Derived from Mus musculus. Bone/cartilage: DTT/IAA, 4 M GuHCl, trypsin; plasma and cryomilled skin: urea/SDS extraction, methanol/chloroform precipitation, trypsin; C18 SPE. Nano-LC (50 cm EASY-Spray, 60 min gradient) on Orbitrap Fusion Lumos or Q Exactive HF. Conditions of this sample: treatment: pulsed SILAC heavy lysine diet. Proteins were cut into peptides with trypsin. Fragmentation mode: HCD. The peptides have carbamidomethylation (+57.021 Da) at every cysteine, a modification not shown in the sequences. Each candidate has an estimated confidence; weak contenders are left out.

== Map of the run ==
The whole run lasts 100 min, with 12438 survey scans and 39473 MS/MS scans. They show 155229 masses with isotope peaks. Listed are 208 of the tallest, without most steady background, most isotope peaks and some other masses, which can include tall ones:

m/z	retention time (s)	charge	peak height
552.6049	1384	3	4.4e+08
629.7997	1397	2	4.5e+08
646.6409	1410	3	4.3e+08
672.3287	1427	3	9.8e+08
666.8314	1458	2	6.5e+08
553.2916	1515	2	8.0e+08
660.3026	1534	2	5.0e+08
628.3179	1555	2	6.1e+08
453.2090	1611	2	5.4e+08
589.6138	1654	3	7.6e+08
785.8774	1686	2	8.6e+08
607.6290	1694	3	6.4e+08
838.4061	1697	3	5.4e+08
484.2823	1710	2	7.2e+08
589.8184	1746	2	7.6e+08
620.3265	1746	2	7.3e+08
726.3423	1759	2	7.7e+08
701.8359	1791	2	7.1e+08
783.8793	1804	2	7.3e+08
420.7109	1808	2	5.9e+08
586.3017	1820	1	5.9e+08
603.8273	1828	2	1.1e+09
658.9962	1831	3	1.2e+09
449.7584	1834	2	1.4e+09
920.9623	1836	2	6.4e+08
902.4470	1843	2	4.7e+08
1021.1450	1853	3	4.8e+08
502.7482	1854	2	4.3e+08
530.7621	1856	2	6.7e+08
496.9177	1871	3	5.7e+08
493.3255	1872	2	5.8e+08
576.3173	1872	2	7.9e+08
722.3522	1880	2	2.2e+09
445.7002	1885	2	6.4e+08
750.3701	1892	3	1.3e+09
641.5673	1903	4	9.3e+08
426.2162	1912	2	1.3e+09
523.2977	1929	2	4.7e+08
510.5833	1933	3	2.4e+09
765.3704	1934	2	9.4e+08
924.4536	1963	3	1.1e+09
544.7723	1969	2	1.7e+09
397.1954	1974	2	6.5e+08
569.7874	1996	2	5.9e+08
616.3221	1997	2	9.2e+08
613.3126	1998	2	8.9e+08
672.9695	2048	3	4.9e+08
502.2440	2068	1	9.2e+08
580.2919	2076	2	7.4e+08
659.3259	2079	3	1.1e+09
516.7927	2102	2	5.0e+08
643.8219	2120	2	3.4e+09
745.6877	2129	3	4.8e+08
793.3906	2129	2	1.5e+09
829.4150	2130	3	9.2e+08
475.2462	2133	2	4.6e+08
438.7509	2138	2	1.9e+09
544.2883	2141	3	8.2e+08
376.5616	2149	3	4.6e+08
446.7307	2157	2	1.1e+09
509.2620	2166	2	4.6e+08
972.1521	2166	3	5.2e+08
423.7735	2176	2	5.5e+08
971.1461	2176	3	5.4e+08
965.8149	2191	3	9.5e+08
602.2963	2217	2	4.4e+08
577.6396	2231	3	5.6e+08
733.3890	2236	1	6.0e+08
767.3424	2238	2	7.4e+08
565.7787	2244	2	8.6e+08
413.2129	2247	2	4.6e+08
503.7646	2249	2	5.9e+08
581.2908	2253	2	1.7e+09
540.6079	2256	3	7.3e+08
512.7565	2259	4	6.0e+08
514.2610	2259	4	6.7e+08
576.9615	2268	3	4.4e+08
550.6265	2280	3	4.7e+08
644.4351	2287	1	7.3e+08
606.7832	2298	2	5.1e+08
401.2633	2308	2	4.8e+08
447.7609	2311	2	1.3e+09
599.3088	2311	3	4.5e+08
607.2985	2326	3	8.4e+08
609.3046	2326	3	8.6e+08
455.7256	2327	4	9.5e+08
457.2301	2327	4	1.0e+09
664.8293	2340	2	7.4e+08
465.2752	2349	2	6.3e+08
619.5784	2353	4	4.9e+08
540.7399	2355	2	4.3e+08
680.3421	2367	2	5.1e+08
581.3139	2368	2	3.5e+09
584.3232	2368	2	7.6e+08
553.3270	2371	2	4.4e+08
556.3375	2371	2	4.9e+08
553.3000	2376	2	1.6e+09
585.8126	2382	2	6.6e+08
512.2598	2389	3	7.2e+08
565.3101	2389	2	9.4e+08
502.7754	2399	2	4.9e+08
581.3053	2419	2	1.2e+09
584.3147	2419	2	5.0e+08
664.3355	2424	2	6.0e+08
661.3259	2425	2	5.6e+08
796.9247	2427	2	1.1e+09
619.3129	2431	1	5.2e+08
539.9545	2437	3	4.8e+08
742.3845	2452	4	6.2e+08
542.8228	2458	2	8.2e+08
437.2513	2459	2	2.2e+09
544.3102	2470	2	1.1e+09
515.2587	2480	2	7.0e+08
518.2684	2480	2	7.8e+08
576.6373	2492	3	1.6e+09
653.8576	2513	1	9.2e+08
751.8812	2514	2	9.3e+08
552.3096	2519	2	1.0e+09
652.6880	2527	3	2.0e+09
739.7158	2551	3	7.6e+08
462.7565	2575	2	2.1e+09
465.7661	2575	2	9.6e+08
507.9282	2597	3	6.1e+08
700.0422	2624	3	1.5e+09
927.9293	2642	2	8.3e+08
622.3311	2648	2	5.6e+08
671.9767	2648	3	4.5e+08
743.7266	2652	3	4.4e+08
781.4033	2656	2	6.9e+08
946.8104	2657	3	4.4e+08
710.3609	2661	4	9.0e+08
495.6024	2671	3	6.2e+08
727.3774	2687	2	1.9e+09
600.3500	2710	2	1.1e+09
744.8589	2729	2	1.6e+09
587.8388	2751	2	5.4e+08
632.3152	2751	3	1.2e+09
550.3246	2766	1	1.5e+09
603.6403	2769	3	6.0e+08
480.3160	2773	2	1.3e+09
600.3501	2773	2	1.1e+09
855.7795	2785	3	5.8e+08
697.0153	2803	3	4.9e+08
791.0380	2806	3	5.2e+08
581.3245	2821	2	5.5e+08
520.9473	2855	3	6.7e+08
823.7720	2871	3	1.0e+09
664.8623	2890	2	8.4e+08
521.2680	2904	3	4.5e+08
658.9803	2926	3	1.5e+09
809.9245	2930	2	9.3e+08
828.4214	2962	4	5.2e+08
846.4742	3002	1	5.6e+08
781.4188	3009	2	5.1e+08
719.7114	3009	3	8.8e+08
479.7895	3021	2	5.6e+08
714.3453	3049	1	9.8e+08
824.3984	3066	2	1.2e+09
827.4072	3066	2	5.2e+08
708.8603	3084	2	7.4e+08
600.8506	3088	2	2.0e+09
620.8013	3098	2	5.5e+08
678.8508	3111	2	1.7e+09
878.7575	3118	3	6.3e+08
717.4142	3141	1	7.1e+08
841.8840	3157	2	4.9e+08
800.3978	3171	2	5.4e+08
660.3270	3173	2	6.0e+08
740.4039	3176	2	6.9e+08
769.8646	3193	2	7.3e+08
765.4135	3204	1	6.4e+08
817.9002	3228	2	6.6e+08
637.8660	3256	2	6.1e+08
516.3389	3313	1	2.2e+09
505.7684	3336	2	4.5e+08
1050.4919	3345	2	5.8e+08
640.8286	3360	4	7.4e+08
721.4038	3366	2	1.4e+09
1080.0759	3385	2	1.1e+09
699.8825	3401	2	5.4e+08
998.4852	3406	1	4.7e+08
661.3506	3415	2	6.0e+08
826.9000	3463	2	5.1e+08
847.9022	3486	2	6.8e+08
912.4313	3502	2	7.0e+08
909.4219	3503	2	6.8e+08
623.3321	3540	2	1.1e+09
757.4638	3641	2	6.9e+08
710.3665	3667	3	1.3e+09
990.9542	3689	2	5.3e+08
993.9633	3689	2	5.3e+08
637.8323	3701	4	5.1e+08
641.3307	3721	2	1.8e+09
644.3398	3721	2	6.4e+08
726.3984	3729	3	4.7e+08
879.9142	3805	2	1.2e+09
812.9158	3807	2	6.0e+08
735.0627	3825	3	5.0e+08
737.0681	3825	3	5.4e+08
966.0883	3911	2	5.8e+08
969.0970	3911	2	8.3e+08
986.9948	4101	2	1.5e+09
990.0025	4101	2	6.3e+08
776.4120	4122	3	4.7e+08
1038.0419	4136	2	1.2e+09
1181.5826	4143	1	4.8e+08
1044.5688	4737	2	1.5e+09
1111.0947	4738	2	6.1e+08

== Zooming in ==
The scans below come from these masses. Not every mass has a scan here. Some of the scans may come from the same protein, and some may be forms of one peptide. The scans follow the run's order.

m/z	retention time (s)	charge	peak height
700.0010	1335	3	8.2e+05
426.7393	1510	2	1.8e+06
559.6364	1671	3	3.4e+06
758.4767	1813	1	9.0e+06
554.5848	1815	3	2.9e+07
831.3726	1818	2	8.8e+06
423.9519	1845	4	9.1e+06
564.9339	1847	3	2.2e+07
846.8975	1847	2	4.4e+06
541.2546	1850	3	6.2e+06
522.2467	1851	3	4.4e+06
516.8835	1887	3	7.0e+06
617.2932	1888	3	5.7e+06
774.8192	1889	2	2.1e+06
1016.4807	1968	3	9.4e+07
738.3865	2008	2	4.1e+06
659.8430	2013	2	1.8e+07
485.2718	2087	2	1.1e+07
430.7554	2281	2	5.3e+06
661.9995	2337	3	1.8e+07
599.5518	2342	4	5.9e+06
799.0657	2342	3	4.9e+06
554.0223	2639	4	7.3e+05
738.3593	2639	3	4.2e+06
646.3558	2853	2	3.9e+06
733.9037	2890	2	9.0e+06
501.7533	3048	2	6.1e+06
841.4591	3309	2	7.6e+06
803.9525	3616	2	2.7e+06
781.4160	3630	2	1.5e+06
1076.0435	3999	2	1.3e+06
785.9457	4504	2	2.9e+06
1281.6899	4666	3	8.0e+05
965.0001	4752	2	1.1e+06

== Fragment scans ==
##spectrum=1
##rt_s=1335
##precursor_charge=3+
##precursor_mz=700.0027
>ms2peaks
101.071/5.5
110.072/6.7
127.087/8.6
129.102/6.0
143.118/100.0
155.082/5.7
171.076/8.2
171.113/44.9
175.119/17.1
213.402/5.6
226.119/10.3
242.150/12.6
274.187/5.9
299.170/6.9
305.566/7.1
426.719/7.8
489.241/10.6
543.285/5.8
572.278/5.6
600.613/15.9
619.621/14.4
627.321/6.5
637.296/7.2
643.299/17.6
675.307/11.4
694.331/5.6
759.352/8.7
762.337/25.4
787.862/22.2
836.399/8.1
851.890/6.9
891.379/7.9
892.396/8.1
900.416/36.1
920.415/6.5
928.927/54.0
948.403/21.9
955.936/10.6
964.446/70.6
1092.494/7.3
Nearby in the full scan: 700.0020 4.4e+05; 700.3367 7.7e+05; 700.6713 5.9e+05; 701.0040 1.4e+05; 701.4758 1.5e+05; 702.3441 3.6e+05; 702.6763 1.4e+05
ID: GIAGPQGP(+15.99)RGDKGESGEQGER
ID confidence: 65%
From: Collagen alpha-1(II) chain (Col2a1, P28481), if the peptide is right
Interpreted peaks: 175.119 [y1+] | 489.241 [y4+] | 675.307 [y6+] | 762.337 [y7+] | 891.379 [y8+] | 948.403 [y9+] | 759.352 [y14++] | 787.862 [y15++] | 851.890 [y16++] | 900.416 [y17++] | 928.927 [y18++] | 619.621 [y18+++] | 964.446 [y19++] | 643.299 [y19+++] | 171.113 [b2+] | 242.150 [b3+] | 299.170 [b4+] | 920.415 [y18-NH3++] | 955.936 [y19-NH3++] | 143.118 [a2+] | 694.331 [precursor-NH3+++] | 127.087 [int(GP-CO)] | 155.082 [int(GP)] | 171.076 [int(GP(+15.99))] | 226.119 [int(PQ)] | 627.321 [int(P(+15.99)RGDKG)] | 101.071 [Q immonium]

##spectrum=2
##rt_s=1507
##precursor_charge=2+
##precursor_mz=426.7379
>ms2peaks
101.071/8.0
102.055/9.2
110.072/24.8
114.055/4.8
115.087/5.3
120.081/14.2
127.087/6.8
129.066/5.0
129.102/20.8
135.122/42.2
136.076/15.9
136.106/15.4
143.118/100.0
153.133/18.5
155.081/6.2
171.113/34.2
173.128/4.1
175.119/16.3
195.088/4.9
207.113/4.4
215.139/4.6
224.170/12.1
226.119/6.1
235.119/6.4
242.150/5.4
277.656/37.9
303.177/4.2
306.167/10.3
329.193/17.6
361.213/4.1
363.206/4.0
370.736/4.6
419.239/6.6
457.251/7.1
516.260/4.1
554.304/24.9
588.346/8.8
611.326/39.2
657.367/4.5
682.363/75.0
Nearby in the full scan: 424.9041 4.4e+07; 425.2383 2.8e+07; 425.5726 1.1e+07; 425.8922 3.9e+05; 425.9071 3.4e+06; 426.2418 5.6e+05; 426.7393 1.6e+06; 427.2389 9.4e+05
ID: GIAGPQGPR
ID confidence: 99%
From: Collagen alpha-1(II) chain (Col2a1, P28481)
Interpreted peaks: 175.119 [y1+] | 329.193 [y3+] | 457.251 [y4+] | 554.304 [y5+] | 277.656 [y5++] | 611.326 [y6+] | 306.167 [y6++] | 682.363 [y7+] | 171.113 [b2+] | 242.150 [b3+] | 143.118 [a2+] | 127.087 [int(GP-CO)] | 129.066 [int(AG)] | 155.081 [int(GP)] | 226.119 [int(PQ)] | 101.071 [Q immonium]

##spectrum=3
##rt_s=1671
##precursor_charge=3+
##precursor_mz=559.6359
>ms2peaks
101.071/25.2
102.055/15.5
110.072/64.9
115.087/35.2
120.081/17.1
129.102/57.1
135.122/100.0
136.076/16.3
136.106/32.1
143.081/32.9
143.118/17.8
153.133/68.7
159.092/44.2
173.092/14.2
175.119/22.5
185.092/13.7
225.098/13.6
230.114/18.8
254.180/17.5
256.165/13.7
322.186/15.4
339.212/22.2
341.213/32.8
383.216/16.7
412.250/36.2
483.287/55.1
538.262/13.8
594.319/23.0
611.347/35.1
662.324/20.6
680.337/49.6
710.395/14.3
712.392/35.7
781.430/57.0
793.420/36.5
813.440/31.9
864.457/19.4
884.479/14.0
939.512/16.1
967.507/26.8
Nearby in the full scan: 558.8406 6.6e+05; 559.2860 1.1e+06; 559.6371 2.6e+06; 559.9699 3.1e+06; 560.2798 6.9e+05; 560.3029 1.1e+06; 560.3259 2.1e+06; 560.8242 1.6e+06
ID: AALAHSEIATTQAASTK(+6.02)
ID confidence: 99%
From: Plectin (Plec, Q9QXS1)
Interpreted peaks: 153.133 [y1+] | 254.180 [y2+] | 341.213 [y3+] | 412.250 [y4+] | 483.287 [y5+] | 611.347 [y6+] | 712.392 [y7+] | 813.440 [y8+] | 884.479 [y9+] | 143.081 [b2+] | 256.165 [b3+] | 680.337 [b7+] | 793.420 [b8+] | 864.457 [b9+] | 135.122 [y1-H2O+] | 136.106 [y1-NH3+] | 594.319 [y6-NH3+] | 662.324 [b7-H2O+] | 115.087 [a2+] | 173.092 [int(AT)] | 225.098 [int(HS)] | 230.114 [int(TQ)] | 322.186 [int(LAH)] | 101.071 [Q immonium] | 102.055 [E immonium] | 110.072 [H immonium]

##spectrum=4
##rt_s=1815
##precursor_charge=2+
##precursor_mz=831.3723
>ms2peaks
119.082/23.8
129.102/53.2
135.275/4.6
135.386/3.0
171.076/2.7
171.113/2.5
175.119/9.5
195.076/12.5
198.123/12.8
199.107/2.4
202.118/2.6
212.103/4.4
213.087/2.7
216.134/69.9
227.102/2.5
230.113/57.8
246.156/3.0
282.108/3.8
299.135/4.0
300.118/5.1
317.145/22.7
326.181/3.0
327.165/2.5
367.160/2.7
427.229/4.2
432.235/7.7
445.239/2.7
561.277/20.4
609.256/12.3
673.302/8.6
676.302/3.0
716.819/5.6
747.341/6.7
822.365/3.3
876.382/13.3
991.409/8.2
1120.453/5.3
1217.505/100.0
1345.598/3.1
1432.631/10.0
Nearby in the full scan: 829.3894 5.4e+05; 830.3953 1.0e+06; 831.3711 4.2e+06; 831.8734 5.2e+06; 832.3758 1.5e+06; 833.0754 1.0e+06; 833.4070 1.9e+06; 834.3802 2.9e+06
ID: TQSKPEDEADEWAR
ID confidence: 99%
From: LIM domain-binding protein 3 (Ldb3, Q9JKS4)
Interpreted peaks: 175.119 [y1+] | 246.156 [y2+] | 432.235 [y3+] | 561.277 [y4+] | 676.302 [y5+] | 747.341 [y6+] | 876.382 [y7+] | 991.409 [y8+] | 1120.453 [y9+] | 1217.505 [y10+] | 609.256 [y10++] | 1345.598 [y11+] | 673.302 [y11++] | 1432.631 [y12+] | 716.819 [y12++] | 230.113 [b2+] | 317.145 [b3+] | 445.239 [b4+] | 212.103 [b2-H2O+] | 213.087 [b2-NH3+] | 299.135 [b3-H2O+] | 300.118 [b3-NH3+] | 427.229 [b4-H2O+] | 202.118 [a2+] | 822.365 [precursor-H2O++] | 198.123 [int(SK-H2O)] | 199.107 [int(PE-CO)] | 216.134 [int(SK)] | 227.102 [int(PE)]

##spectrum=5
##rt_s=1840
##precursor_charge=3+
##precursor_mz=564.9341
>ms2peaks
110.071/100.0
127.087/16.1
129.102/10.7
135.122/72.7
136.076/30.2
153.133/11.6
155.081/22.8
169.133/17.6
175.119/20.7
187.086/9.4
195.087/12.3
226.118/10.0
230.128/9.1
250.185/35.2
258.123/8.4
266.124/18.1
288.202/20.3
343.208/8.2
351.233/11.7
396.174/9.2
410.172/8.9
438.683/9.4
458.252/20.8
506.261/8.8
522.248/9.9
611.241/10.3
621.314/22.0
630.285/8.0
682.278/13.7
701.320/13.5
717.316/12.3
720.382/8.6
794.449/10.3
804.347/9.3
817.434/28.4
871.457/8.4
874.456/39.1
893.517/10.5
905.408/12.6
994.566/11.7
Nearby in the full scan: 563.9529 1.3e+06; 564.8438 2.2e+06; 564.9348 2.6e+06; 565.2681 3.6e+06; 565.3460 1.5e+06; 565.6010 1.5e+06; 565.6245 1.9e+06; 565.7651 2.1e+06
ID: AGHESEAHGPVYPWR
ID confidence: 99%
From: Cartilage intermediate layer protein 2 (Cilp2, D3Z7H8)
Interpreted peaks: 175.119 [y1+] | 458.252 [y3+] | 621.314 [y4+] | 720.382 [y5+] | 817.434 [y6+] | 874.456 [y7+] | 506.261 [y8++] | 522.248 [y13+++] | 266.124 [b3+] | 611.241 [b6+] | 682.278 [b7+] | 410.172 [b8++] | 438.683 [b9++] | 127.087 [int(GP-CO)] | 155.081 [int(GP)] | 195.087 [int(GH)] | 110.071 [H immonium] | 136.076 [Y immonium]

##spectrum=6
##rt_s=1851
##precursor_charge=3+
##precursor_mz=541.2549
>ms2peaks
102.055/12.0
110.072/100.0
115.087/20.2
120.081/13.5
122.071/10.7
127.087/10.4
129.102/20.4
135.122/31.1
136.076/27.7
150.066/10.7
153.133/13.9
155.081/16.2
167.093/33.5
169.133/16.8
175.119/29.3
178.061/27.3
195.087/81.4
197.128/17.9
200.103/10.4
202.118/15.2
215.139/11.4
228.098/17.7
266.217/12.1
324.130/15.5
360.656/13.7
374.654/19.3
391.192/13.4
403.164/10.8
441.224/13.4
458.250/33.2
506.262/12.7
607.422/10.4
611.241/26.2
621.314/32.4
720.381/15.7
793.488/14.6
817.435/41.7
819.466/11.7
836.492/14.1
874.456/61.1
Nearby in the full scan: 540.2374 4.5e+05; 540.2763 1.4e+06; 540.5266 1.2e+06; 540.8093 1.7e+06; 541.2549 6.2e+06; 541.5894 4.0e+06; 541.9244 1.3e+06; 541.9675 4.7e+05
Against scan 5, this peptide measures about 71.04 Da lighter. Shared peaks include that scan's y1+, y3+, y4+, y5+, y6+, y7+ and y8++. Shifted by that mass, divided by the ion's charge: that scan's b3+ to 195.087 (b2+ here), b7+ to 611.241 (b6+ here), b8++ to 374.654 (b7++ here), b9++ to 403.164 (b8++ here).
ID: GHESEAHGPVYPWR
ID confidence: 99%
From: Cartilage intermediate layer protein 2 (Cilp2, D3Z7H8)
Interpreted peaks: 175.119 [y1+] | 458.250 [y3+] | 621.314 [y4+] | 720.381 [y5+] | 817.435 [y6+] | 874.456 [y7+] | 506.262 [y8++] | 195.087 [b2+] | 324.130 [b3+] | 611.241 [b6+] | 374.654 [b7++] | 403.164 [b8++] | 441.224 [y3-NH3+] | 167.093 [a2+] | 127.087 [int(GP-CO)] | 155.081 [int(GP)] | 169.133 [int(PV-CO)] | 197.128 [int(PV)] | 102.055 [E immonium] | 110.072 [H immonium] | 136.076 [Y immonium]

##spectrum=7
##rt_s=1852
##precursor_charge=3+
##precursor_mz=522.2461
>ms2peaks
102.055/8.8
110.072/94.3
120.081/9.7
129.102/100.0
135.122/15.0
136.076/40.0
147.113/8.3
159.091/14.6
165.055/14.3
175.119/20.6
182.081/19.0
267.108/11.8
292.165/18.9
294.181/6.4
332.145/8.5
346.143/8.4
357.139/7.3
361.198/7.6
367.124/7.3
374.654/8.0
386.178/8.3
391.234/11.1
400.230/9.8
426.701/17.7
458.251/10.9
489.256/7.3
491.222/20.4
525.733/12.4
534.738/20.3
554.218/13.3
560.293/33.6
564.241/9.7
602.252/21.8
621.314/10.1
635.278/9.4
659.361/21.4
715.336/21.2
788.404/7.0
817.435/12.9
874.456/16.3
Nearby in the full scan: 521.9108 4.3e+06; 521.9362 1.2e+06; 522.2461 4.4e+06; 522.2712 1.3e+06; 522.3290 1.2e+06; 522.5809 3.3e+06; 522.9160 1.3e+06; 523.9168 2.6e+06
Relative to scan 6, the neutral mass is about 57.03 Da lighter. Shared peaks include that scan's y1+, y3+, y4+, y6+ and y7+. Moved by the same mass, divided by the ion's charge: that scan's b3+ to 267.108 (b2+ here), b6+ to 554.218 (b5+ here), b7++ to 346.143 (b6++ here), b8++ to 374.654 (b7++ here).
ID: HESEAHGPVYPWR
ID confidence: 99%
From: Cartilage intermediate layer protein 2 (Cilp2, D3Z7H8)
Interpreted peaks: 175.119 [y1+] | 361.198 [y2+] | 458.251 [y3+] | 621.314 [y4+] | 817.435 [y6+] | 874.456 [y7+] | 267.108 [b2+] | 554.218 [b5+] | 346.143 [b6++] | 374.654 [b7++] | 102.055 [E immonium] | 110.072 [H immonium] | 136.076 [Y immonium] | 159.091 [W immonium]

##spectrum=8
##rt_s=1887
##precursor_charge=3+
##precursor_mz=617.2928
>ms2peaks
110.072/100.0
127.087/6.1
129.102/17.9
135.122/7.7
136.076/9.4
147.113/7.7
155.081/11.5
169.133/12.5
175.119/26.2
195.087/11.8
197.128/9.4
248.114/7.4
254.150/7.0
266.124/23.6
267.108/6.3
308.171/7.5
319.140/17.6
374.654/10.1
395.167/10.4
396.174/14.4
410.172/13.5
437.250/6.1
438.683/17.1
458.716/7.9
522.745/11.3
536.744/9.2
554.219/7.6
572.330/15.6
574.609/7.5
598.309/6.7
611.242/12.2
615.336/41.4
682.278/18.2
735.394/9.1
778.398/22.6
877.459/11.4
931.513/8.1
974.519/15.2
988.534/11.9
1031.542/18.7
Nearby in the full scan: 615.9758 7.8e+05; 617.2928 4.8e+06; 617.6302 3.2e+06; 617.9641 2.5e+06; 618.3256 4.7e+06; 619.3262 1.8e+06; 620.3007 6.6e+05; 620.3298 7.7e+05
Compared with scan 5, this peptide measures about 157.08 Da heavier. Recurring here: that scan's b3+, b6+, b7+, b8++, b9++ and y1+. Moved by the same mass: that scan's y3+ to 615.336 (y4+ here), y4+ to 778.398 (y5+ here), y5+ to 877.459 (y6+ here), y6+ to 974.519 (y7+ here), y7+ to 1031.542 (y8+ here).
ID: AGHESEAHGPVYPWR(+0.98)R
ID confidence: 90%
From: Cartilage intermediate layer protein 2 (Cilp2, D3Z7H8)
Interpreted peaks: 175.119 [y1+] | 615.336 [y4+] | 308.171 [y4++] | 778.398 [y5+] | 877.459 [y6+] | 974.519 [y7+] | 1031.542 [y8+] | 574.609 [y14+++] | 266.124 [b3+] | 395.167 [b4+] | 611.242 [b6+] | 682.278 [b7+] | 410.172 [b8++] | 438.683 [b9++] | 536.744 [b11++] | 598.309 [y4-NH3+] | 248.114 [b3-H2O+] | 127.087 [int(GP-CO)] | 155.081 [int(GP)] | 169.133 [int(PV-CO)] | 195.087 [int(GH)] | 197.128 [int(PV)] | 254.150 [int(GPV)] | 267.108 [int(HE)] | 110.072 [H immonium] | 136.076 [Y immonium]

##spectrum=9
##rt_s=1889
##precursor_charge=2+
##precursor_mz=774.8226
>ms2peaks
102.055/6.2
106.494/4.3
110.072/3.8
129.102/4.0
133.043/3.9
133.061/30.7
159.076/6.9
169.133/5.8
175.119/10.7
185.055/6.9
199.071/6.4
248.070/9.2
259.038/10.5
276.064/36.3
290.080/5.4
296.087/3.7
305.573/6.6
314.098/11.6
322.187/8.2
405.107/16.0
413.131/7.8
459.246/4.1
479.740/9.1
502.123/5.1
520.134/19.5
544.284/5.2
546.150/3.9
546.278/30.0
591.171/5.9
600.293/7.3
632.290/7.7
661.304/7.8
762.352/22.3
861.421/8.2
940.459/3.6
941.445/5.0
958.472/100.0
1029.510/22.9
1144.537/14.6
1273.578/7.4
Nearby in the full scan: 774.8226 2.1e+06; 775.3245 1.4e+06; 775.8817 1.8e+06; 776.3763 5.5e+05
ID: DCEDAPVTDSHFR
ID confidence: 99%
From: Cartilage intermediate layer protein 2 (Cilp2, D3Z7H8)
Interpreted peaks: 175.119 [y1+] | 322.187 [y2+] | 459.246 [y3+] | 546.278 [y4+] | 661.304 [y5+] | 762.352 [y6+] | 861.421 [y7+] | 958.472 [y8+] | 479.740 [y8++] | 1029.510 [y9+] | 1144.537 [y10+] | 1273.578 [y11+] | 276.064 [b2+] | 405.107 [b3+] | 520.134 [b4+] | 591.171 [b5+] | 940.459 [y8-H2O+] | 941.445 [y8-NH3+] | 502.123 [b4-H2O+] | 248.070 [a2+] | 290.080 [int(CE)] | 102.055 [E immonium] | 110.072 [H immonium] | 133.043 [C(cam) immonium]

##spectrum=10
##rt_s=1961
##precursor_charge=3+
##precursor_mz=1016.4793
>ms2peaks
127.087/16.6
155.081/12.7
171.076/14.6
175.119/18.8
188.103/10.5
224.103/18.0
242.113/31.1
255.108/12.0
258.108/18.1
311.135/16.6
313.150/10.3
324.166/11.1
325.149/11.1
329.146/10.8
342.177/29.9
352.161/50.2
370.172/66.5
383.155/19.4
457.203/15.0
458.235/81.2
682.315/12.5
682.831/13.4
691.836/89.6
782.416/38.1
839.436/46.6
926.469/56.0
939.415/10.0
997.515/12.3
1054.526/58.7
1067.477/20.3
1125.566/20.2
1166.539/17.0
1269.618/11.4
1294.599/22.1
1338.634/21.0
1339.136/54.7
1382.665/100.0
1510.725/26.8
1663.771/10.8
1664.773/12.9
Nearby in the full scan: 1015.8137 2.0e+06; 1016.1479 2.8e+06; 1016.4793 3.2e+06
ID: GEAGAPGVKGESGSPGEN(+0.98)GSPGPMGPRGLPGER via the M+1 peak
ID confidence: 55%
From: Collagen alpha-1(II) chain (Col2a1, P28481), if the peptide is right
Interpreted peaks: 175.119 [y1+] | 458.235 [y4+] | 258.108 [b3+] | 1338.634 [b16+] | 1166.539 [b14-H2O+]

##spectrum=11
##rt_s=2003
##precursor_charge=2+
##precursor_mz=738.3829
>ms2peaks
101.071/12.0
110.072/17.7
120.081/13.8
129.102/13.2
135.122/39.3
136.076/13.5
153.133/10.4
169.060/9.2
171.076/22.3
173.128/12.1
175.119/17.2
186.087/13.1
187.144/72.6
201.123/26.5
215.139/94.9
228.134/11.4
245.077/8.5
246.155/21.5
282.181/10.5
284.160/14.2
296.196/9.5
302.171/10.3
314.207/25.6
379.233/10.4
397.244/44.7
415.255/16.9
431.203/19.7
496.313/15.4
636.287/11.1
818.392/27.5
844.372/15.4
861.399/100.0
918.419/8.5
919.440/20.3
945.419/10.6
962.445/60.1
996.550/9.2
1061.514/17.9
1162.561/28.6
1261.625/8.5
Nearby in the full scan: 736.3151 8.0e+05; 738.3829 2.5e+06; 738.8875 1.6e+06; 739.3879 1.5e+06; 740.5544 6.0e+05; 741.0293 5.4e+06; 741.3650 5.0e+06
ID: TLVTVTPQGSCR(+0.98)R
ID confidence: 90%
From: Cartilage intermediate layer protein 2 (Cilp2, D3Z7H8)
Interpreted peaks: 175.119 [y1+] | 636.287 [y5+] | 861.399 [y7+] | 431.203 [y7++] | 962.445 [y8+] | 1061.514 [y9+] | 1162.561 [y10+] | 1261.625 [y11+] | 215.139 [b2+] | 314.207 [b3+] | 415.255 [b4+] | 844.372 [y7-NH3+] | 945.419 [y8-NH3+] | 296.196 [b3-H2O+] | 397.244 [b4-H2O+] | 496.313 [b5-H2O+] | 187.144 [a2+] | 173.128 [int(VT-CO)] | 186.087 [int(QG)] | 201.123 [int(VT)] | 284.160 [int(TVT-H2O)] | 302.171 [int(TVT)] | 101.071 [Q immonium]

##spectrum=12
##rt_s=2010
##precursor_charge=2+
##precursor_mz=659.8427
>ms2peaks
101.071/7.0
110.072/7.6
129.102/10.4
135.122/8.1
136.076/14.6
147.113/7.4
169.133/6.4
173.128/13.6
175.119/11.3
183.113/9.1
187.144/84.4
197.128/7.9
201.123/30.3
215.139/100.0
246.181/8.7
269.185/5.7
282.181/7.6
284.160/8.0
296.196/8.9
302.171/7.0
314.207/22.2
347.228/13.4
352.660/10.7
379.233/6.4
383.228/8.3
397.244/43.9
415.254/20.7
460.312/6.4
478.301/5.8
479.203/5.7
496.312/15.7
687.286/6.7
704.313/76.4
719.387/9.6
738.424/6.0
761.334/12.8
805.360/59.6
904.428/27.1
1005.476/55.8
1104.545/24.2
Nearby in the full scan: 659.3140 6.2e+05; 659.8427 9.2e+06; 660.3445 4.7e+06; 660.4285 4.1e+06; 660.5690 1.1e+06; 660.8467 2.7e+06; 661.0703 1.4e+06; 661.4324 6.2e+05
Compared with scan 11, the neutral mass is about 157.08 Da lighter. The peaks in common include that scan's b2+, b3+, b4+ and y1+. Shifted by that mass, divided by the ion's charge: that scan's y5+ to 479.203 (y4+ here), y7+ to 704.313 (y6+ here), y7++ to 352.660 (y6++ here), y8+ to 805.360 (y7+ here), y9+ to 904.428 (y8+ here).
ID: TLVTVTPQGSCR
ID confidence: 99%
From: Cartilage intermediate layer protein 2 (Cilp2, D3Z7H8)
Interpreted peaks: 175.119 [y1+] | 479.203 [y4+] | 704.313 [y6+] | 352.660 [y6++] | 805.360 [y7+] | 904.428 [y8+] | 1005.476 [y9+] | 1104.545 [y10+] | 215.139 [b2+] | 314.207 [b3+] | 415.254 [b4+] | 687.286 [y6-NH3+] | 197.128 [b2-H2O+] | 296.196 [b3-H2O+] | 397.244 [b4-H2O+] | 496.312 [b5-H2O+] | 187.144 [a2+] | 173.128 [int(VT-CO)] | 183.113 [int(VT-H2O)] | 201.123 [int(VT)] | 284.160 [int(TVT-H2O)] | 302.171 [int(TVT)] | 101.071 [Q immonium]

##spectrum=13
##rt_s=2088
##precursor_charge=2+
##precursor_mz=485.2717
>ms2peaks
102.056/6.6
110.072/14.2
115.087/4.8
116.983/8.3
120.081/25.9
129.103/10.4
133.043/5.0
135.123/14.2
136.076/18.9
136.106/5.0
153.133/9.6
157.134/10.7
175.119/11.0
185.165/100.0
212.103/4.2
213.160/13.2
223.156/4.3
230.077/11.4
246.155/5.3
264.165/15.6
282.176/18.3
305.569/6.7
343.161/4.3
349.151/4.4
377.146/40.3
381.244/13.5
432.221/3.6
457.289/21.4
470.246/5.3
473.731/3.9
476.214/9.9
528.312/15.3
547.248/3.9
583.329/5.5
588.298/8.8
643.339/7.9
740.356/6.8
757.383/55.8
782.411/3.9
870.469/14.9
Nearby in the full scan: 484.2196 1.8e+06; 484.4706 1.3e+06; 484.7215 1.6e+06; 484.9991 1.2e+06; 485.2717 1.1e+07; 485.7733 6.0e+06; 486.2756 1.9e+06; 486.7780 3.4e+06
ID: VINDFVEK(+6.02)
ID confidence: 99%
From: Alpha-1-antitrypsin 1-1 (Serpina1a, P07758) (or a close relative)
Interpreted peaks: 153.133 [y1+] | 282.176 [y2+] | 381.244 [y3+] | 528.312 [y4+] | 643.339 [y5+] | 757.383 [y6+] | 870.469 [y7+] | 213.160 [b2+] | 135.123 [y1-H2O+] | 136.106 [y1-NH3+] | 264.165 [y2-H2O+] | 740.356 [y6-NH3+] | 185.165 [a2+] | 230.077 [int(ND)] | 343.161 [int(IND)] | 377.146 [int(NDF)] | 476.214 [int(NDFV)] | 102.056 [E immonium] | 120.081 [F immonium]

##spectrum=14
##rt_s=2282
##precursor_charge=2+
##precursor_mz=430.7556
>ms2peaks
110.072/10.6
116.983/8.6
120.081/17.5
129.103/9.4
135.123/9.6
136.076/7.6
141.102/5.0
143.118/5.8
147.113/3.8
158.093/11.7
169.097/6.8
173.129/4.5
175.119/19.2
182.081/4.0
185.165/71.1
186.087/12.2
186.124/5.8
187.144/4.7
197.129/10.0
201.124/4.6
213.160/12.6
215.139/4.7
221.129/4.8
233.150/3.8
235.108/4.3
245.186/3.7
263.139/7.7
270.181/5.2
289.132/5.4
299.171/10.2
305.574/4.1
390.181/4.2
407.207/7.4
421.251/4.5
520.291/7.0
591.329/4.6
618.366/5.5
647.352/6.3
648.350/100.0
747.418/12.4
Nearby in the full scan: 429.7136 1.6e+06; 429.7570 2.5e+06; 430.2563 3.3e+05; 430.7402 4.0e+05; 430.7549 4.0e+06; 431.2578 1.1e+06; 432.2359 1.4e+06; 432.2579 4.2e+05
ID: LVGALTMR
ID confidence: 99%
From: Cartilage intermediate layer protein 2 (Cilp2, D3Z7H8)
Interpreted peaks: 175.119 [y1+] | 407.207 [y3+] | 520.291 [y4+] | 591.329 [y5+] | 648.350 [y6+] | 747.418 [y7+] | 213.160 [b2+] | 270.181 [b3+] | 158.093 [y1-NH3+] | 289.132 [y2-NH3+] | 390.181 [y3-NH3+] | 185.165 [a2+] | 187.144 [int(LT-CO)] | 197.129 [int(LT-H2O)] | 215.139 [int(LT)]

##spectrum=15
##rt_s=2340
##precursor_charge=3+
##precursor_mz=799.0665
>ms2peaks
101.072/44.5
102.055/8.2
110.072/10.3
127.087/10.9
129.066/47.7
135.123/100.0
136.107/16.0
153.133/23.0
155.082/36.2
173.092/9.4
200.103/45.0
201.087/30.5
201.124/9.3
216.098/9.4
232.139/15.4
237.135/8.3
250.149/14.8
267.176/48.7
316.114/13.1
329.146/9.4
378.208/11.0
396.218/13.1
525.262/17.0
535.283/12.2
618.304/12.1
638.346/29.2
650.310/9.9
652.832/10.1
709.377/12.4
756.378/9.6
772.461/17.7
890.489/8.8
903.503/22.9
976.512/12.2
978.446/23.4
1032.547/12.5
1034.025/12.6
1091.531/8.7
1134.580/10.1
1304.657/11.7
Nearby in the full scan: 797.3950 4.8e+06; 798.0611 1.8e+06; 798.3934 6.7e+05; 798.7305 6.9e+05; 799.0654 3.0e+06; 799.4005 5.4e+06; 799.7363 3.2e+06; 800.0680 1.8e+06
ID: GAAEDGDK(+6.02)LDIGNTEMK(+6.02)LEENK(+6.02)
ID confidence: 99%
From: B-cell receptor-associated protein 31 (Bcap31, Q61335)
Interpreted peaks: 153.133 [y1+] | 267.176 [y2+] | 396.218 [y3+] | 525.262 [y4+] | 638.346 [y5+] | 772.461 [y6+] | 903.503 [y7+] | 1032.547 [y8+] | 1304.657 [y11+] | 652.832 [y11++] | 709.377 [y12++] | 890.489 [y15++] | 976.512 [y17++] | 1034.025 [y18++] | 756.378 [y20+++] | 129.066 [b2+] | 200.103 [b3+] | 329.146 [b4+] | 978.446 [b10+] | 1091.531 [b11+] | 135.123 [y1-H2O+] | 136.107 [y1-NH3+] | 250.149 [y2-NH3+] | 378.208 [y3-H2O+] | 101.072 [a2+] | 173.092 [int(AE-CO)] | 201.087 [int(AE)] | 216.098 [int(NT)] | 316.114 [int(AED)] | 102.055 [E immonium]

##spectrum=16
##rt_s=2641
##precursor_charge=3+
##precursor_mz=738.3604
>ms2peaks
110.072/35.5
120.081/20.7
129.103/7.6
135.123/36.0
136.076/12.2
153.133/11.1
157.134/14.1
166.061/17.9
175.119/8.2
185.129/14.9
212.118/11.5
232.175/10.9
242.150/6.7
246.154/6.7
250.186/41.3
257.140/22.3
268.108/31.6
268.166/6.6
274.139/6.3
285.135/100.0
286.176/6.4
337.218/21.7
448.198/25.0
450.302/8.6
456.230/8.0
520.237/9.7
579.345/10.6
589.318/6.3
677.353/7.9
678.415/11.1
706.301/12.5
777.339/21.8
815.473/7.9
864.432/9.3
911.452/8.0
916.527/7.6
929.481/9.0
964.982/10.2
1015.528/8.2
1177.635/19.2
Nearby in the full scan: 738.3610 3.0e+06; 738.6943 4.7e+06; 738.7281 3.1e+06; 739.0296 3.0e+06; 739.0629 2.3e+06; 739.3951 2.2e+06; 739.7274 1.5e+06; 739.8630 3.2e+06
ID: FHYGSEDSLGGFTHVEISPK(+6.02)
ID confidence: 99%
From: Tartrate-resistant acid phosphatase type 5 (Acp5, Q05117)
Interpreted peaks: 153.133 [y1+] | 250.186 [y2+] | 337.218 [y3+] | 450.302 [y4+] | 579.345 [y5+] | 678.415 [y6+] | 815.473 [y7+] | 916.527 [y8+] | 1177.635 [y11+] | 589.318 [y11++] | 285.135 [b2+] | 448.198 [b3+] | 135.123 [y1-H2O+] | 232.175 [y2-H2O+] | 257.140 [a2+] | 110.072 [H immonium] | 120.081 [F immonium] | 136.076 [Y immonium]

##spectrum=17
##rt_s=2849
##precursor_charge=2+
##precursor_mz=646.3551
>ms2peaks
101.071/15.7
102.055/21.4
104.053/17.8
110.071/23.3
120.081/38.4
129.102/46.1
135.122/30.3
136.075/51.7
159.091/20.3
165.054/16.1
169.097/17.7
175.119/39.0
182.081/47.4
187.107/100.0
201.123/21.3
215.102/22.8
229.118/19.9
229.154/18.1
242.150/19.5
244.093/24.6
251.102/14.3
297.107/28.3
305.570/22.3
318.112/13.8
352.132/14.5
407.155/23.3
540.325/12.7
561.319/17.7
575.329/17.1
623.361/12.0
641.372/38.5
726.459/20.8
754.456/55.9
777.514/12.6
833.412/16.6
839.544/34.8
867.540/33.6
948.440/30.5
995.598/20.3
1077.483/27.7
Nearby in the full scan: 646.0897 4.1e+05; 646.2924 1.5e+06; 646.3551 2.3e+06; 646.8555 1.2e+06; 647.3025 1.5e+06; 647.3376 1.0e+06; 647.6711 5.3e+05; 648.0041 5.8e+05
ID: RVAVNTLLQDY
ID confidence: 99%
From: Cartilage intermediate layer protein 2 (Cilp2, D3Z7H8)
Interpreted peaks: 182.081 [y1+] | 297.107 [y2+] | 540.325 [b5+] | 641.372 [b6+] | 754.456 [b7+] | 867.540 [b8+] | 995.598 [b9+] | 407.155 [y3-H2O+] | 623.361 [b6-H2O+] | 726.459 [a7+] | 839.544 [a8+] | 101.071 [Q immonium] | 136.075 [Y immonium]

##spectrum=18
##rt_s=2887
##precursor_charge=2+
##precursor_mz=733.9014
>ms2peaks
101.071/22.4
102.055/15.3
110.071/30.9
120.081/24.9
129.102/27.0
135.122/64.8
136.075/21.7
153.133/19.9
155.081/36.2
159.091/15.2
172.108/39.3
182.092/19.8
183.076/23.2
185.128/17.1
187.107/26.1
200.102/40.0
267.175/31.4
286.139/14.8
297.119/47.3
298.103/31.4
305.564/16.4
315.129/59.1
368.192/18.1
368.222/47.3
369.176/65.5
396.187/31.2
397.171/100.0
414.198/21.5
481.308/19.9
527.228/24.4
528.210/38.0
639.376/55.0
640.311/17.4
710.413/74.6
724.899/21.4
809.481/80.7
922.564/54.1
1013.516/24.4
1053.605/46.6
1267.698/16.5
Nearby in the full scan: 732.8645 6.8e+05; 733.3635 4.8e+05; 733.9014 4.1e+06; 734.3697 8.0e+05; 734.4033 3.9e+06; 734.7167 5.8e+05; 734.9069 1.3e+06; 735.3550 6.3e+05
ID: QADVMIVAGTLTNK(+6.02)
ID confidence: 99%
From: NADH dehydrogenase [ubiquinone] iron-sulfur protein 7, mitochondrial (Ndufs7, Q9DC70)
Interpreted peaks: 153.133 [y1+] | 267.175 [y2+] | 368.222 [y3+] | 481.308 [y4+] | 639.376 [y6+] | 710.413 [y7+] | 809.481 [y8+] | 922.564 [y9+] | 1053.605 [y10+] | 1267.698 [y12+] | 200.102 [b2+] | 315.129 [b3+] | 414.198 [b4+] | 135.122 [y1-H2O+] | 182.092 [b2-H2O+] | 183.076 [b2-NH3+] | 297.119 [b3-H2O+] | 298.103 [b3-NH3+] | 396.187 [b4-H2O+] | 397.171 [b4-NH3+] | 527.228 [b5-H2O+] | 528.210 [b5-NH3+] | 640.311 [b6-H2O+] | 101.071 [a1+] | 172.108 [a2+] | 724.899 [precursor-H2O++] | 286.139 [int(ADV)]

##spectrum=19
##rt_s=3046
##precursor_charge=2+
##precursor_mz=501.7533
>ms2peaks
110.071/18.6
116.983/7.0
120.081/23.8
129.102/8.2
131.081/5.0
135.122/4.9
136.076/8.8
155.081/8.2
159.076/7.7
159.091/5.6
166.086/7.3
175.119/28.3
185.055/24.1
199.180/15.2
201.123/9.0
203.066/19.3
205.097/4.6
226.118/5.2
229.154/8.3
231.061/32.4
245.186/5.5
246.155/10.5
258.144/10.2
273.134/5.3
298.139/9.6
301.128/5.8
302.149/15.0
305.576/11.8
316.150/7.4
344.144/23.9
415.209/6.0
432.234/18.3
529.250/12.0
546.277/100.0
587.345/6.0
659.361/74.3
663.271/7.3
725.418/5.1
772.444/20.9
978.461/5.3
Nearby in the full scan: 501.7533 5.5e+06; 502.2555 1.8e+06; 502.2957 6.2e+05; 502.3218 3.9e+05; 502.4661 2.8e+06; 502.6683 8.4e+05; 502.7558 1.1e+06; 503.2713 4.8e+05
ID: DDLINWAR
ID confidence: 99%
From: NADH dehydrogenase [ubiquinone] iron-sulfur protein 7, mitochondrial (Ndufs7, Q9DC70)
Interpreted peaks: 175.119 [y1+] | 246.155 [y2+] | 432.234 [y3+] | 546.277 [y4+] | 659.361 [y5+] | 772.444 [y6+] | 231.061 [b2+] | 344.144 [b3+] | 415.209 [y3-NH3+] | 529.250 [y4-NH3+] | 203.066 [a2+] | 316.150 [a3+] | 273.134 [int(NW-CO)] | 301.128 [int(NW)] | 159.091 [W immonium]

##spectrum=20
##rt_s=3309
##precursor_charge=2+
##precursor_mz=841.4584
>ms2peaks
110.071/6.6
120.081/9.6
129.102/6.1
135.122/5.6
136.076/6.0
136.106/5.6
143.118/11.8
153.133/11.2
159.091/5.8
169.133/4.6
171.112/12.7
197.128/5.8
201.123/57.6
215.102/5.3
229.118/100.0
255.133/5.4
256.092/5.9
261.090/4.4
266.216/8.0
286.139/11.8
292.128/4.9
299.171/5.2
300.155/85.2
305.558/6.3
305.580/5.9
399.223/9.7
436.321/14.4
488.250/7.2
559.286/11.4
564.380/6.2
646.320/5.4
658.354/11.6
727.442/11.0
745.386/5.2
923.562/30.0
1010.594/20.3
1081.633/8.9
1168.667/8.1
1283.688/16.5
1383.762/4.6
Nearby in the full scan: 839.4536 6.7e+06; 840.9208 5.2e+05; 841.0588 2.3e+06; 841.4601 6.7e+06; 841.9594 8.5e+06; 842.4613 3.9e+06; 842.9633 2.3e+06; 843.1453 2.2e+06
ID: DLAVDSASPVYQAVIK(+6.02)
ID confidence: 99%
From: LIM domain-binding protein 3 (Ldb3, Q9JKS4)
Interpreted peaks: 153.133 [y1+] | 266.216 [y2+] | 436.321 [y4+] | 564.380 [y5+] | 727.442 [y6+] | 923.562 [y8+] | 1010.594 [y9+] | 1081.633 [y10+] | 1168.667 [y11+] | 1283.688 [y12+] | 229.118 [b2+] | 300.155 [b3+] | 399.223 [b4+] | 135.122 [y1-H2O+] | 136.106 [y1-NH3+] | 201.123 [a2+] | 143.118 [int(AV-CO)] | 169.133 [int(PV-CO)] | 171.112 [int(AV)] | 197.128 [int(PV)] | 215.102 [int(VD)] | 286.139 [int(AVD)] | 292.128 [int(YQ)] | 299.171 [int(QAV)] | 488.250 [int(PVYQ)] | 559.286 [int(PVYQA)] | 658.354 [int(PVYQAV)] | 136.076 [Y immonium]

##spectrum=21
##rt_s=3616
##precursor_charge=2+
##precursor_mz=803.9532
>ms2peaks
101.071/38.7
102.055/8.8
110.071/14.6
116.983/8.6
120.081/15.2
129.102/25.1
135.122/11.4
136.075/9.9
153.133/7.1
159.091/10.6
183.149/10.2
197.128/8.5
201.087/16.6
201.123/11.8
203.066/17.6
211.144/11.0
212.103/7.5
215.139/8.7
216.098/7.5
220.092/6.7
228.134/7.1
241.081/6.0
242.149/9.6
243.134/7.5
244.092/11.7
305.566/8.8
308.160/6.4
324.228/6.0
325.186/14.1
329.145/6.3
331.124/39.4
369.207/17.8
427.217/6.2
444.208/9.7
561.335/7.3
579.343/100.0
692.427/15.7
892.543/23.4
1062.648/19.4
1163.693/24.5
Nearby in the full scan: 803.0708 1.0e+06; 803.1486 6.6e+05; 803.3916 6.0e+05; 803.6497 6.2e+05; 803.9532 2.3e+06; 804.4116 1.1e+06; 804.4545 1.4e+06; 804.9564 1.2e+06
ID: SDQLTGLSLLPLSEK(+6.02)
ID confidence: 99%
From: Plectin (Plec, Q9QXS1)
Interpreted peaks: 153.133 [y1+] | 369.207 [y3+] | 579.343 [y5+] | 692.427 [y6+] | 892.543 [y8+] | 1062.648 [y10+] | 1163.693 [y11+] | 203.066 [b2+] | 331.124 [b3+] | 444.208 [b4+] | 135.122 [y1-H2O+] | 561.335 [y5-H2O+] | 183.149 [int(LP-CO)] | 197.128 [int(LT-H2O)] | 201.123 [int(LS)] | 211.144 [int(LP)] | 215.139 [int(LT)] | 216.098 [int(DQ-CO)] | 242.149 [int(QL)] | 244.092 [int(DQ)] | 324.228 [int(LLP)] | 427.217 [int(PLSE)] | 101.071 [Q immonium] | 102.055 [E immonium]

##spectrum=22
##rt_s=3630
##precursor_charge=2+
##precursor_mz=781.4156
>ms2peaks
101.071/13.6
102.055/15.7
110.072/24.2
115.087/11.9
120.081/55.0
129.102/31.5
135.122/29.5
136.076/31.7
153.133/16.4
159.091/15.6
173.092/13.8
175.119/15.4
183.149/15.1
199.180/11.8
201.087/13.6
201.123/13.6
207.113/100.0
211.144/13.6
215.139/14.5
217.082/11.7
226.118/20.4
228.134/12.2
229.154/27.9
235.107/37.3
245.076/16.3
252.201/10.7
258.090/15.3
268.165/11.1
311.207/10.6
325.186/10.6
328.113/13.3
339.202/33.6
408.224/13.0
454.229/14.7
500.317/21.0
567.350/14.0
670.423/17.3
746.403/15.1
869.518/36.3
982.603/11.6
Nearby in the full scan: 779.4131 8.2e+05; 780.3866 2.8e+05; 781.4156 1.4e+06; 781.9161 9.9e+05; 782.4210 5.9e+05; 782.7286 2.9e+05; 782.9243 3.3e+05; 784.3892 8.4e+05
ID: SFEDTIAQGITFVK(+6.02)
ID confidence: 99%
From: Thioredoxin domain-containing protein 5 (Txndc5, Q91W90)
Interpreted peaks: 153.133 [y1+] | 252.201 [y2+] | 500.317 [y4+] | 670.423 [y6+] | 869.518 [y8+] | 982.603 [y9+] | 235.107 [b2+] | 135.122 [y1-H2O+] | 207.113 [a2+] | 101.071 [Q immonium] | 102.055 [E immonium] | 120.081 [F immonium]

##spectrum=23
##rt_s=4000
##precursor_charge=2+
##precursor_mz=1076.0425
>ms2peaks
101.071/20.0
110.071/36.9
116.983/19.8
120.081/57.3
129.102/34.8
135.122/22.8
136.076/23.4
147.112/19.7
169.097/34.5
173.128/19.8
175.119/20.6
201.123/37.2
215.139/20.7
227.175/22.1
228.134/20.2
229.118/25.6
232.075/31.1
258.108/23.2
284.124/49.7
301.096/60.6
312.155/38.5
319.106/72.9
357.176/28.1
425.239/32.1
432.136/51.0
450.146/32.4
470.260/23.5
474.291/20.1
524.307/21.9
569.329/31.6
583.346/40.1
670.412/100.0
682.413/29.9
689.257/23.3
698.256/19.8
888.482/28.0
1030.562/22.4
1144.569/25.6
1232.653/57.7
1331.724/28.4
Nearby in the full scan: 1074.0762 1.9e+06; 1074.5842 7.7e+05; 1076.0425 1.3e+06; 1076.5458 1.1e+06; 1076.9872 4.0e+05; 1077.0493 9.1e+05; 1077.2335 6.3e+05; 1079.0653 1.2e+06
ID: CASMISGLVTTAASMPVDIVK
ID confidence: 99%
From: Mitochondrial 2-oxoglutarate/malate carrier protein (Slc25a11, Q9CR62)
Interpreted peaks: 147.112 [y1+] | 474.291 [y4+] | 670.412 [y6+] | 888.482 [y8+] | 1030.562 [y10+] | 1232.653 [y12+] | 1331.724 [y13+] | 232.075 [b2+] | 319.106 [b3+] | 450.146 [b4+] | 129.102 [y1-H2O+] | 301.096 [b3-H2O+] | 432.136 [b4-H2O+] | 312.155 [int(PVD)] | 425.239 [int(PVDI)] | 524.307 [int(PVDIV)]

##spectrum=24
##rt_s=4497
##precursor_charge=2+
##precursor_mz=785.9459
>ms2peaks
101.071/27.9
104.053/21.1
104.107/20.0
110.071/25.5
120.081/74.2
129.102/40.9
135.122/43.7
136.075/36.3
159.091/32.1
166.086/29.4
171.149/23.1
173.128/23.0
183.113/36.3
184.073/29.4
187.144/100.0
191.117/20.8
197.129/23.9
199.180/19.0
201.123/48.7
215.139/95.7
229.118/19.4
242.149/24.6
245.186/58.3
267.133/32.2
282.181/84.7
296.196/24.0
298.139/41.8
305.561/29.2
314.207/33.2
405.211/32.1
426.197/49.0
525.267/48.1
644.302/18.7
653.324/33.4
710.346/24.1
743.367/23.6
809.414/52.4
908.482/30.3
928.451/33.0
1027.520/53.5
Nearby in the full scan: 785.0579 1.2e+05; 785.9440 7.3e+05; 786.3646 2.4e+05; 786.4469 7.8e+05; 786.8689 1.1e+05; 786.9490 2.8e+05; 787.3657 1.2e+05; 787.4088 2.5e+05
ID: FAPAEQVQGVVVTLL
ID confidence: 90%
From: Cartilage intermediate layer protein 2 (Cilp2, D3Z7H8)
Interpreted peaks: 245.186 [y2+] | 644.302 [b6+] | 743.367 [b7+] | 928.451 [b9+] | 1027.520 [b10+] | 191.117 [a2+] | 101.071 [Q immonium] | 120.081 [F immonium]

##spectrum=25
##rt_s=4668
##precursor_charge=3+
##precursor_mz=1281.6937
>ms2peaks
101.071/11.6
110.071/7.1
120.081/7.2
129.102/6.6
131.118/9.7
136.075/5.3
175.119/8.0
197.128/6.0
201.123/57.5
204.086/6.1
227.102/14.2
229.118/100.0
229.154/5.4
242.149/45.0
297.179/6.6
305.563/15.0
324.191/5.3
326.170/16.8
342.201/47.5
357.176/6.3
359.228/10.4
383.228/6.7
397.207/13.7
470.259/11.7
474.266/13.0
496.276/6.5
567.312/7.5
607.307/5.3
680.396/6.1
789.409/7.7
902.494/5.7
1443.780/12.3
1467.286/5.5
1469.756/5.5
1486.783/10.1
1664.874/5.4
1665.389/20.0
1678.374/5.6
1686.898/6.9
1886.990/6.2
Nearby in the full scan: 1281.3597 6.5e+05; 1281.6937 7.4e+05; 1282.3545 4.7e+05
ID: DLLQPEVAVALLEAQAGTGHIIDPATSARLTVDEAVR via the M+3 peak
ID confidence: 60%
From: Plectin (Plec, Q9QXS1), if the peptide is right
Interpreted peaks: 175.119 [y1+] | 474.266 [y4+] | 789.409 [y7+] | 902.494 [y8+] | 229.118 [b2+] | 342.201 [b3+] | 470.259 [b4+] | 567.312 [b5+] | 324.191 [b3-H2O+] | 201.123 [a2+] | 227.102 [int(PE)] | 242.149 [int(LQ)] | 326.170 [int(PEV)] | 357.176 [int(PATS)] | 397.207 [int(PEVA)] | 496.276 [int(PEVAV)] | 101.071 [Q immonium] | 110.071 [H immonium]

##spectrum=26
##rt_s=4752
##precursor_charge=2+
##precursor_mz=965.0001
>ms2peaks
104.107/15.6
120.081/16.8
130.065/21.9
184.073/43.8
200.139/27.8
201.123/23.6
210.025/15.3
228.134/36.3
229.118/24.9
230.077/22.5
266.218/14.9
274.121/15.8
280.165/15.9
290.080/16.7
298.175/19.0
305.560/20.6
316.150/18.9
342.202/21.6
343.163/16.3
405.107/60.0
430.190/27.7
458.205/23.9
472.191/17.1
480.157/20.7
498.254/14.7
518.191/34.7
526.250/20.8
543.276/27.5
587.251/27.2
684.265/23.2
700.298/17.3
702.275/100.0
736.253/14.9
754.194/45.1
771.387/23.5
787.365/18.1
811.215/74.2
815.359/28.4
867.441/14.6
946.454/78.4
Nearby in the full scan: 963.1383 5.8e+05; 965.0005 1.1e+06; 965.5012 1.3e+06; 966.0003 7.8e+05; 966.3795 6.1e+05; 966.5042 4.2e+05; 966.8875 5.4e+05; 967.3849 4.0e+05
ID: NLSDLIDLVPSLCEDLL
ID confidence: 85%
From: F-actin-capping protein subunit beta (Capzb, P47757)
Interpreted peaks: 946.454 [y8+] | 228.134 [b2+] | 430.190 [b4+] | 543.276 [b5+] | 771.387 [b7+] | 342.202 [y3-H2O+] | 526.250 [b5-NH3+] | 867.441 [b8-NH3+] | 200.139 [a2+] | 280.165 [int(PSL-H2O)] | 298.175 [int(PSL)] | 316.150 [int(LSD)] | 405.107 [int(CED)] | 458.205 [int(PSLC)] | 518.191 [int(LCED)] | 587.251 [int(PSLCE)] | 702.275 [int(PSLCED)]

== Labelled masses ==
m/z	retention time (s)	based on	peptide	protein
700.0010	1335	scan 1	GIAGPQGP(+15.99)RGDKGESGEQGER (uncertain)	Col2a1, if the peptide is right
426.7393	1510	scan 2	GIAGPQGPR	Col2a1
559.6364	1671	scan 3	AALAHSEIATTQAASTK(+6.02)	Plec
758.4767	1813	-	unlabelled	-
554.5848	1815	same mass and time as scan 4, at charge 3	TQSKPEDEADEWAR	Ldb3
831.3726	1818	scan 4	TQSKPEDEADEWAR	Ldb3
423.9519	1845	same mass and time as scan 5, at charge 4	AGHESEAHGPVYPWR	Cilp2
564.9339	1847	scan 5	AGHESEAHGPVYPWR	Cilp2
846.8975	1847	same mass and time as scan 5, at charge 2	AGHESEAHGPVYPWR	Cilp2
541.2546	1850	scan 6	GHESEAHGPVYPWR	Cilp2
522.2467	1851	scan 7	HESEAHGPVYPWR	Cilp2
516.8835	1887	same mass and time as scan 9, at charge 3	DCEDAPVTDSHFR	Cilp2
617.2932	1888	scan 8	AGHESEAHGPVYPWR(+0.98)R	Cilp2
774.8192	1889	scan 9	DCEDAPVTDSHFR	Cilp2
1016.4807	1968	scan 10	GEAGAPGVKGESGSPGEN(+0.98)GSPGPMGPRGLPGER via the M+1 peak (uncertain)	Col2a1, if the peptide is right
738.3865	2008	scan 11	TLVTVTPQGSCR(+0.98)R	Cilp2
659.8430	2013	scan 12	TLVTVTPQGSCR	Cilp2
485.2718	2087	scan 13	VINDFVEK(+6.02)	Serpina1a (or a close relative)
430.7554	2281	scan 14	LVGALTMR	Cilp2
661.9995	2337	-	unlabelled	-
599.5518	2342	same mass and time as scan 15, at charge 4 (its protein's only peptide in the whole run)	GAAEDGDK(+6.02)LDIGNTEMK(+6.02)LEENK(+6.02)	Bcap31 (rests on one peptide)
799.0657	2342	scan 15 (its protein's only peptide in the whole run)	GAAEDGDK(+6.02)LDIGNTEMK(+6.02)LEENK(+6.02)	Bcap31 (rests on one peptide)
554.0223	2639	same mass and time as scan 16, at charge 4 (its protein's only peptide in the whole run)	FHYGSEDSLGGFTHVEISPK(+6.02)	Acp5 (rests on one peptide)
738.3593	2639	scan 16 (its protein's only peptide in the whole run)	FHYGSEDSLGGFTHVEISPK(+6.02)	Acp5 (rests on one peptide)
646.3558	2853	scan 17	RVAVNTLLQDY	Cilp2
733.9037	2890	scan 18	QADVMIVAGTLTNK(+6.02)	Ndufs7
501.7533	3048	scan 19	DDLINWAR	Ndufs7
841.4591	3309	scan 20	DLAVDSASPVYQAVIK(+6.02)	Ldb3
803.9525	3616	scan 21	SDQLTGLSLLPLSEK(+6.02)	Plec
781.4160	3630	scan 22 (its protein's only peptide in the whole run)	SFEDTIAQGITFVK(+6.02)	Txndc5 (rests on one peptide)
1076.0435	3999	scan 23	CASMISGLVTTAASMPVDIVK	Slc25a11
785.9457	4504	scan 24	FAPAEQVQGVVVTLL	Cilp2
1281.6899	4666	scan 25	DLLQPEVAVALLEAQAGTGHIIDPATSARLTVDEAVR via the M+3 peak (uncertain)	Plec, if the peptide is right
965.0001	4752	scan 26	NLSDLIDLVPSLCEDLL	Capzb

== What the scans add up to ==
- Scans 3 and 21: 2 peptides of Plectin (Plec, Q9QXS1). These scans cover residues 2752-2768 and 3345-3359 of its 4691 residues. Scan 25 may belong here too.
- Scans 4 and 20: 2 peptides of LIM domain-binding protein 3 (Ldb3, Q9JKS4). These scans cover residues 233-262 of its 723 residues.
- Scans 5, 6, 7, 8, 9, 11, 12, 14, 17 and 24: 10 peptides of Cartilage intermediate layer protein 2 (Cilp2, D3Z7H8). These scans cover residues 721-728, 755-769, 874-889, 892-904 and 1014-1036 of its 1162 residues.
- Scans 18 and 19: 2 peptides of NADH dehydrogenase [ubiquinone] iron-sulfur protein 7, mitochondrial (Ndufs7, Q9DC70). These scans cover residues 79-86 and 127-140 of its 224 residues.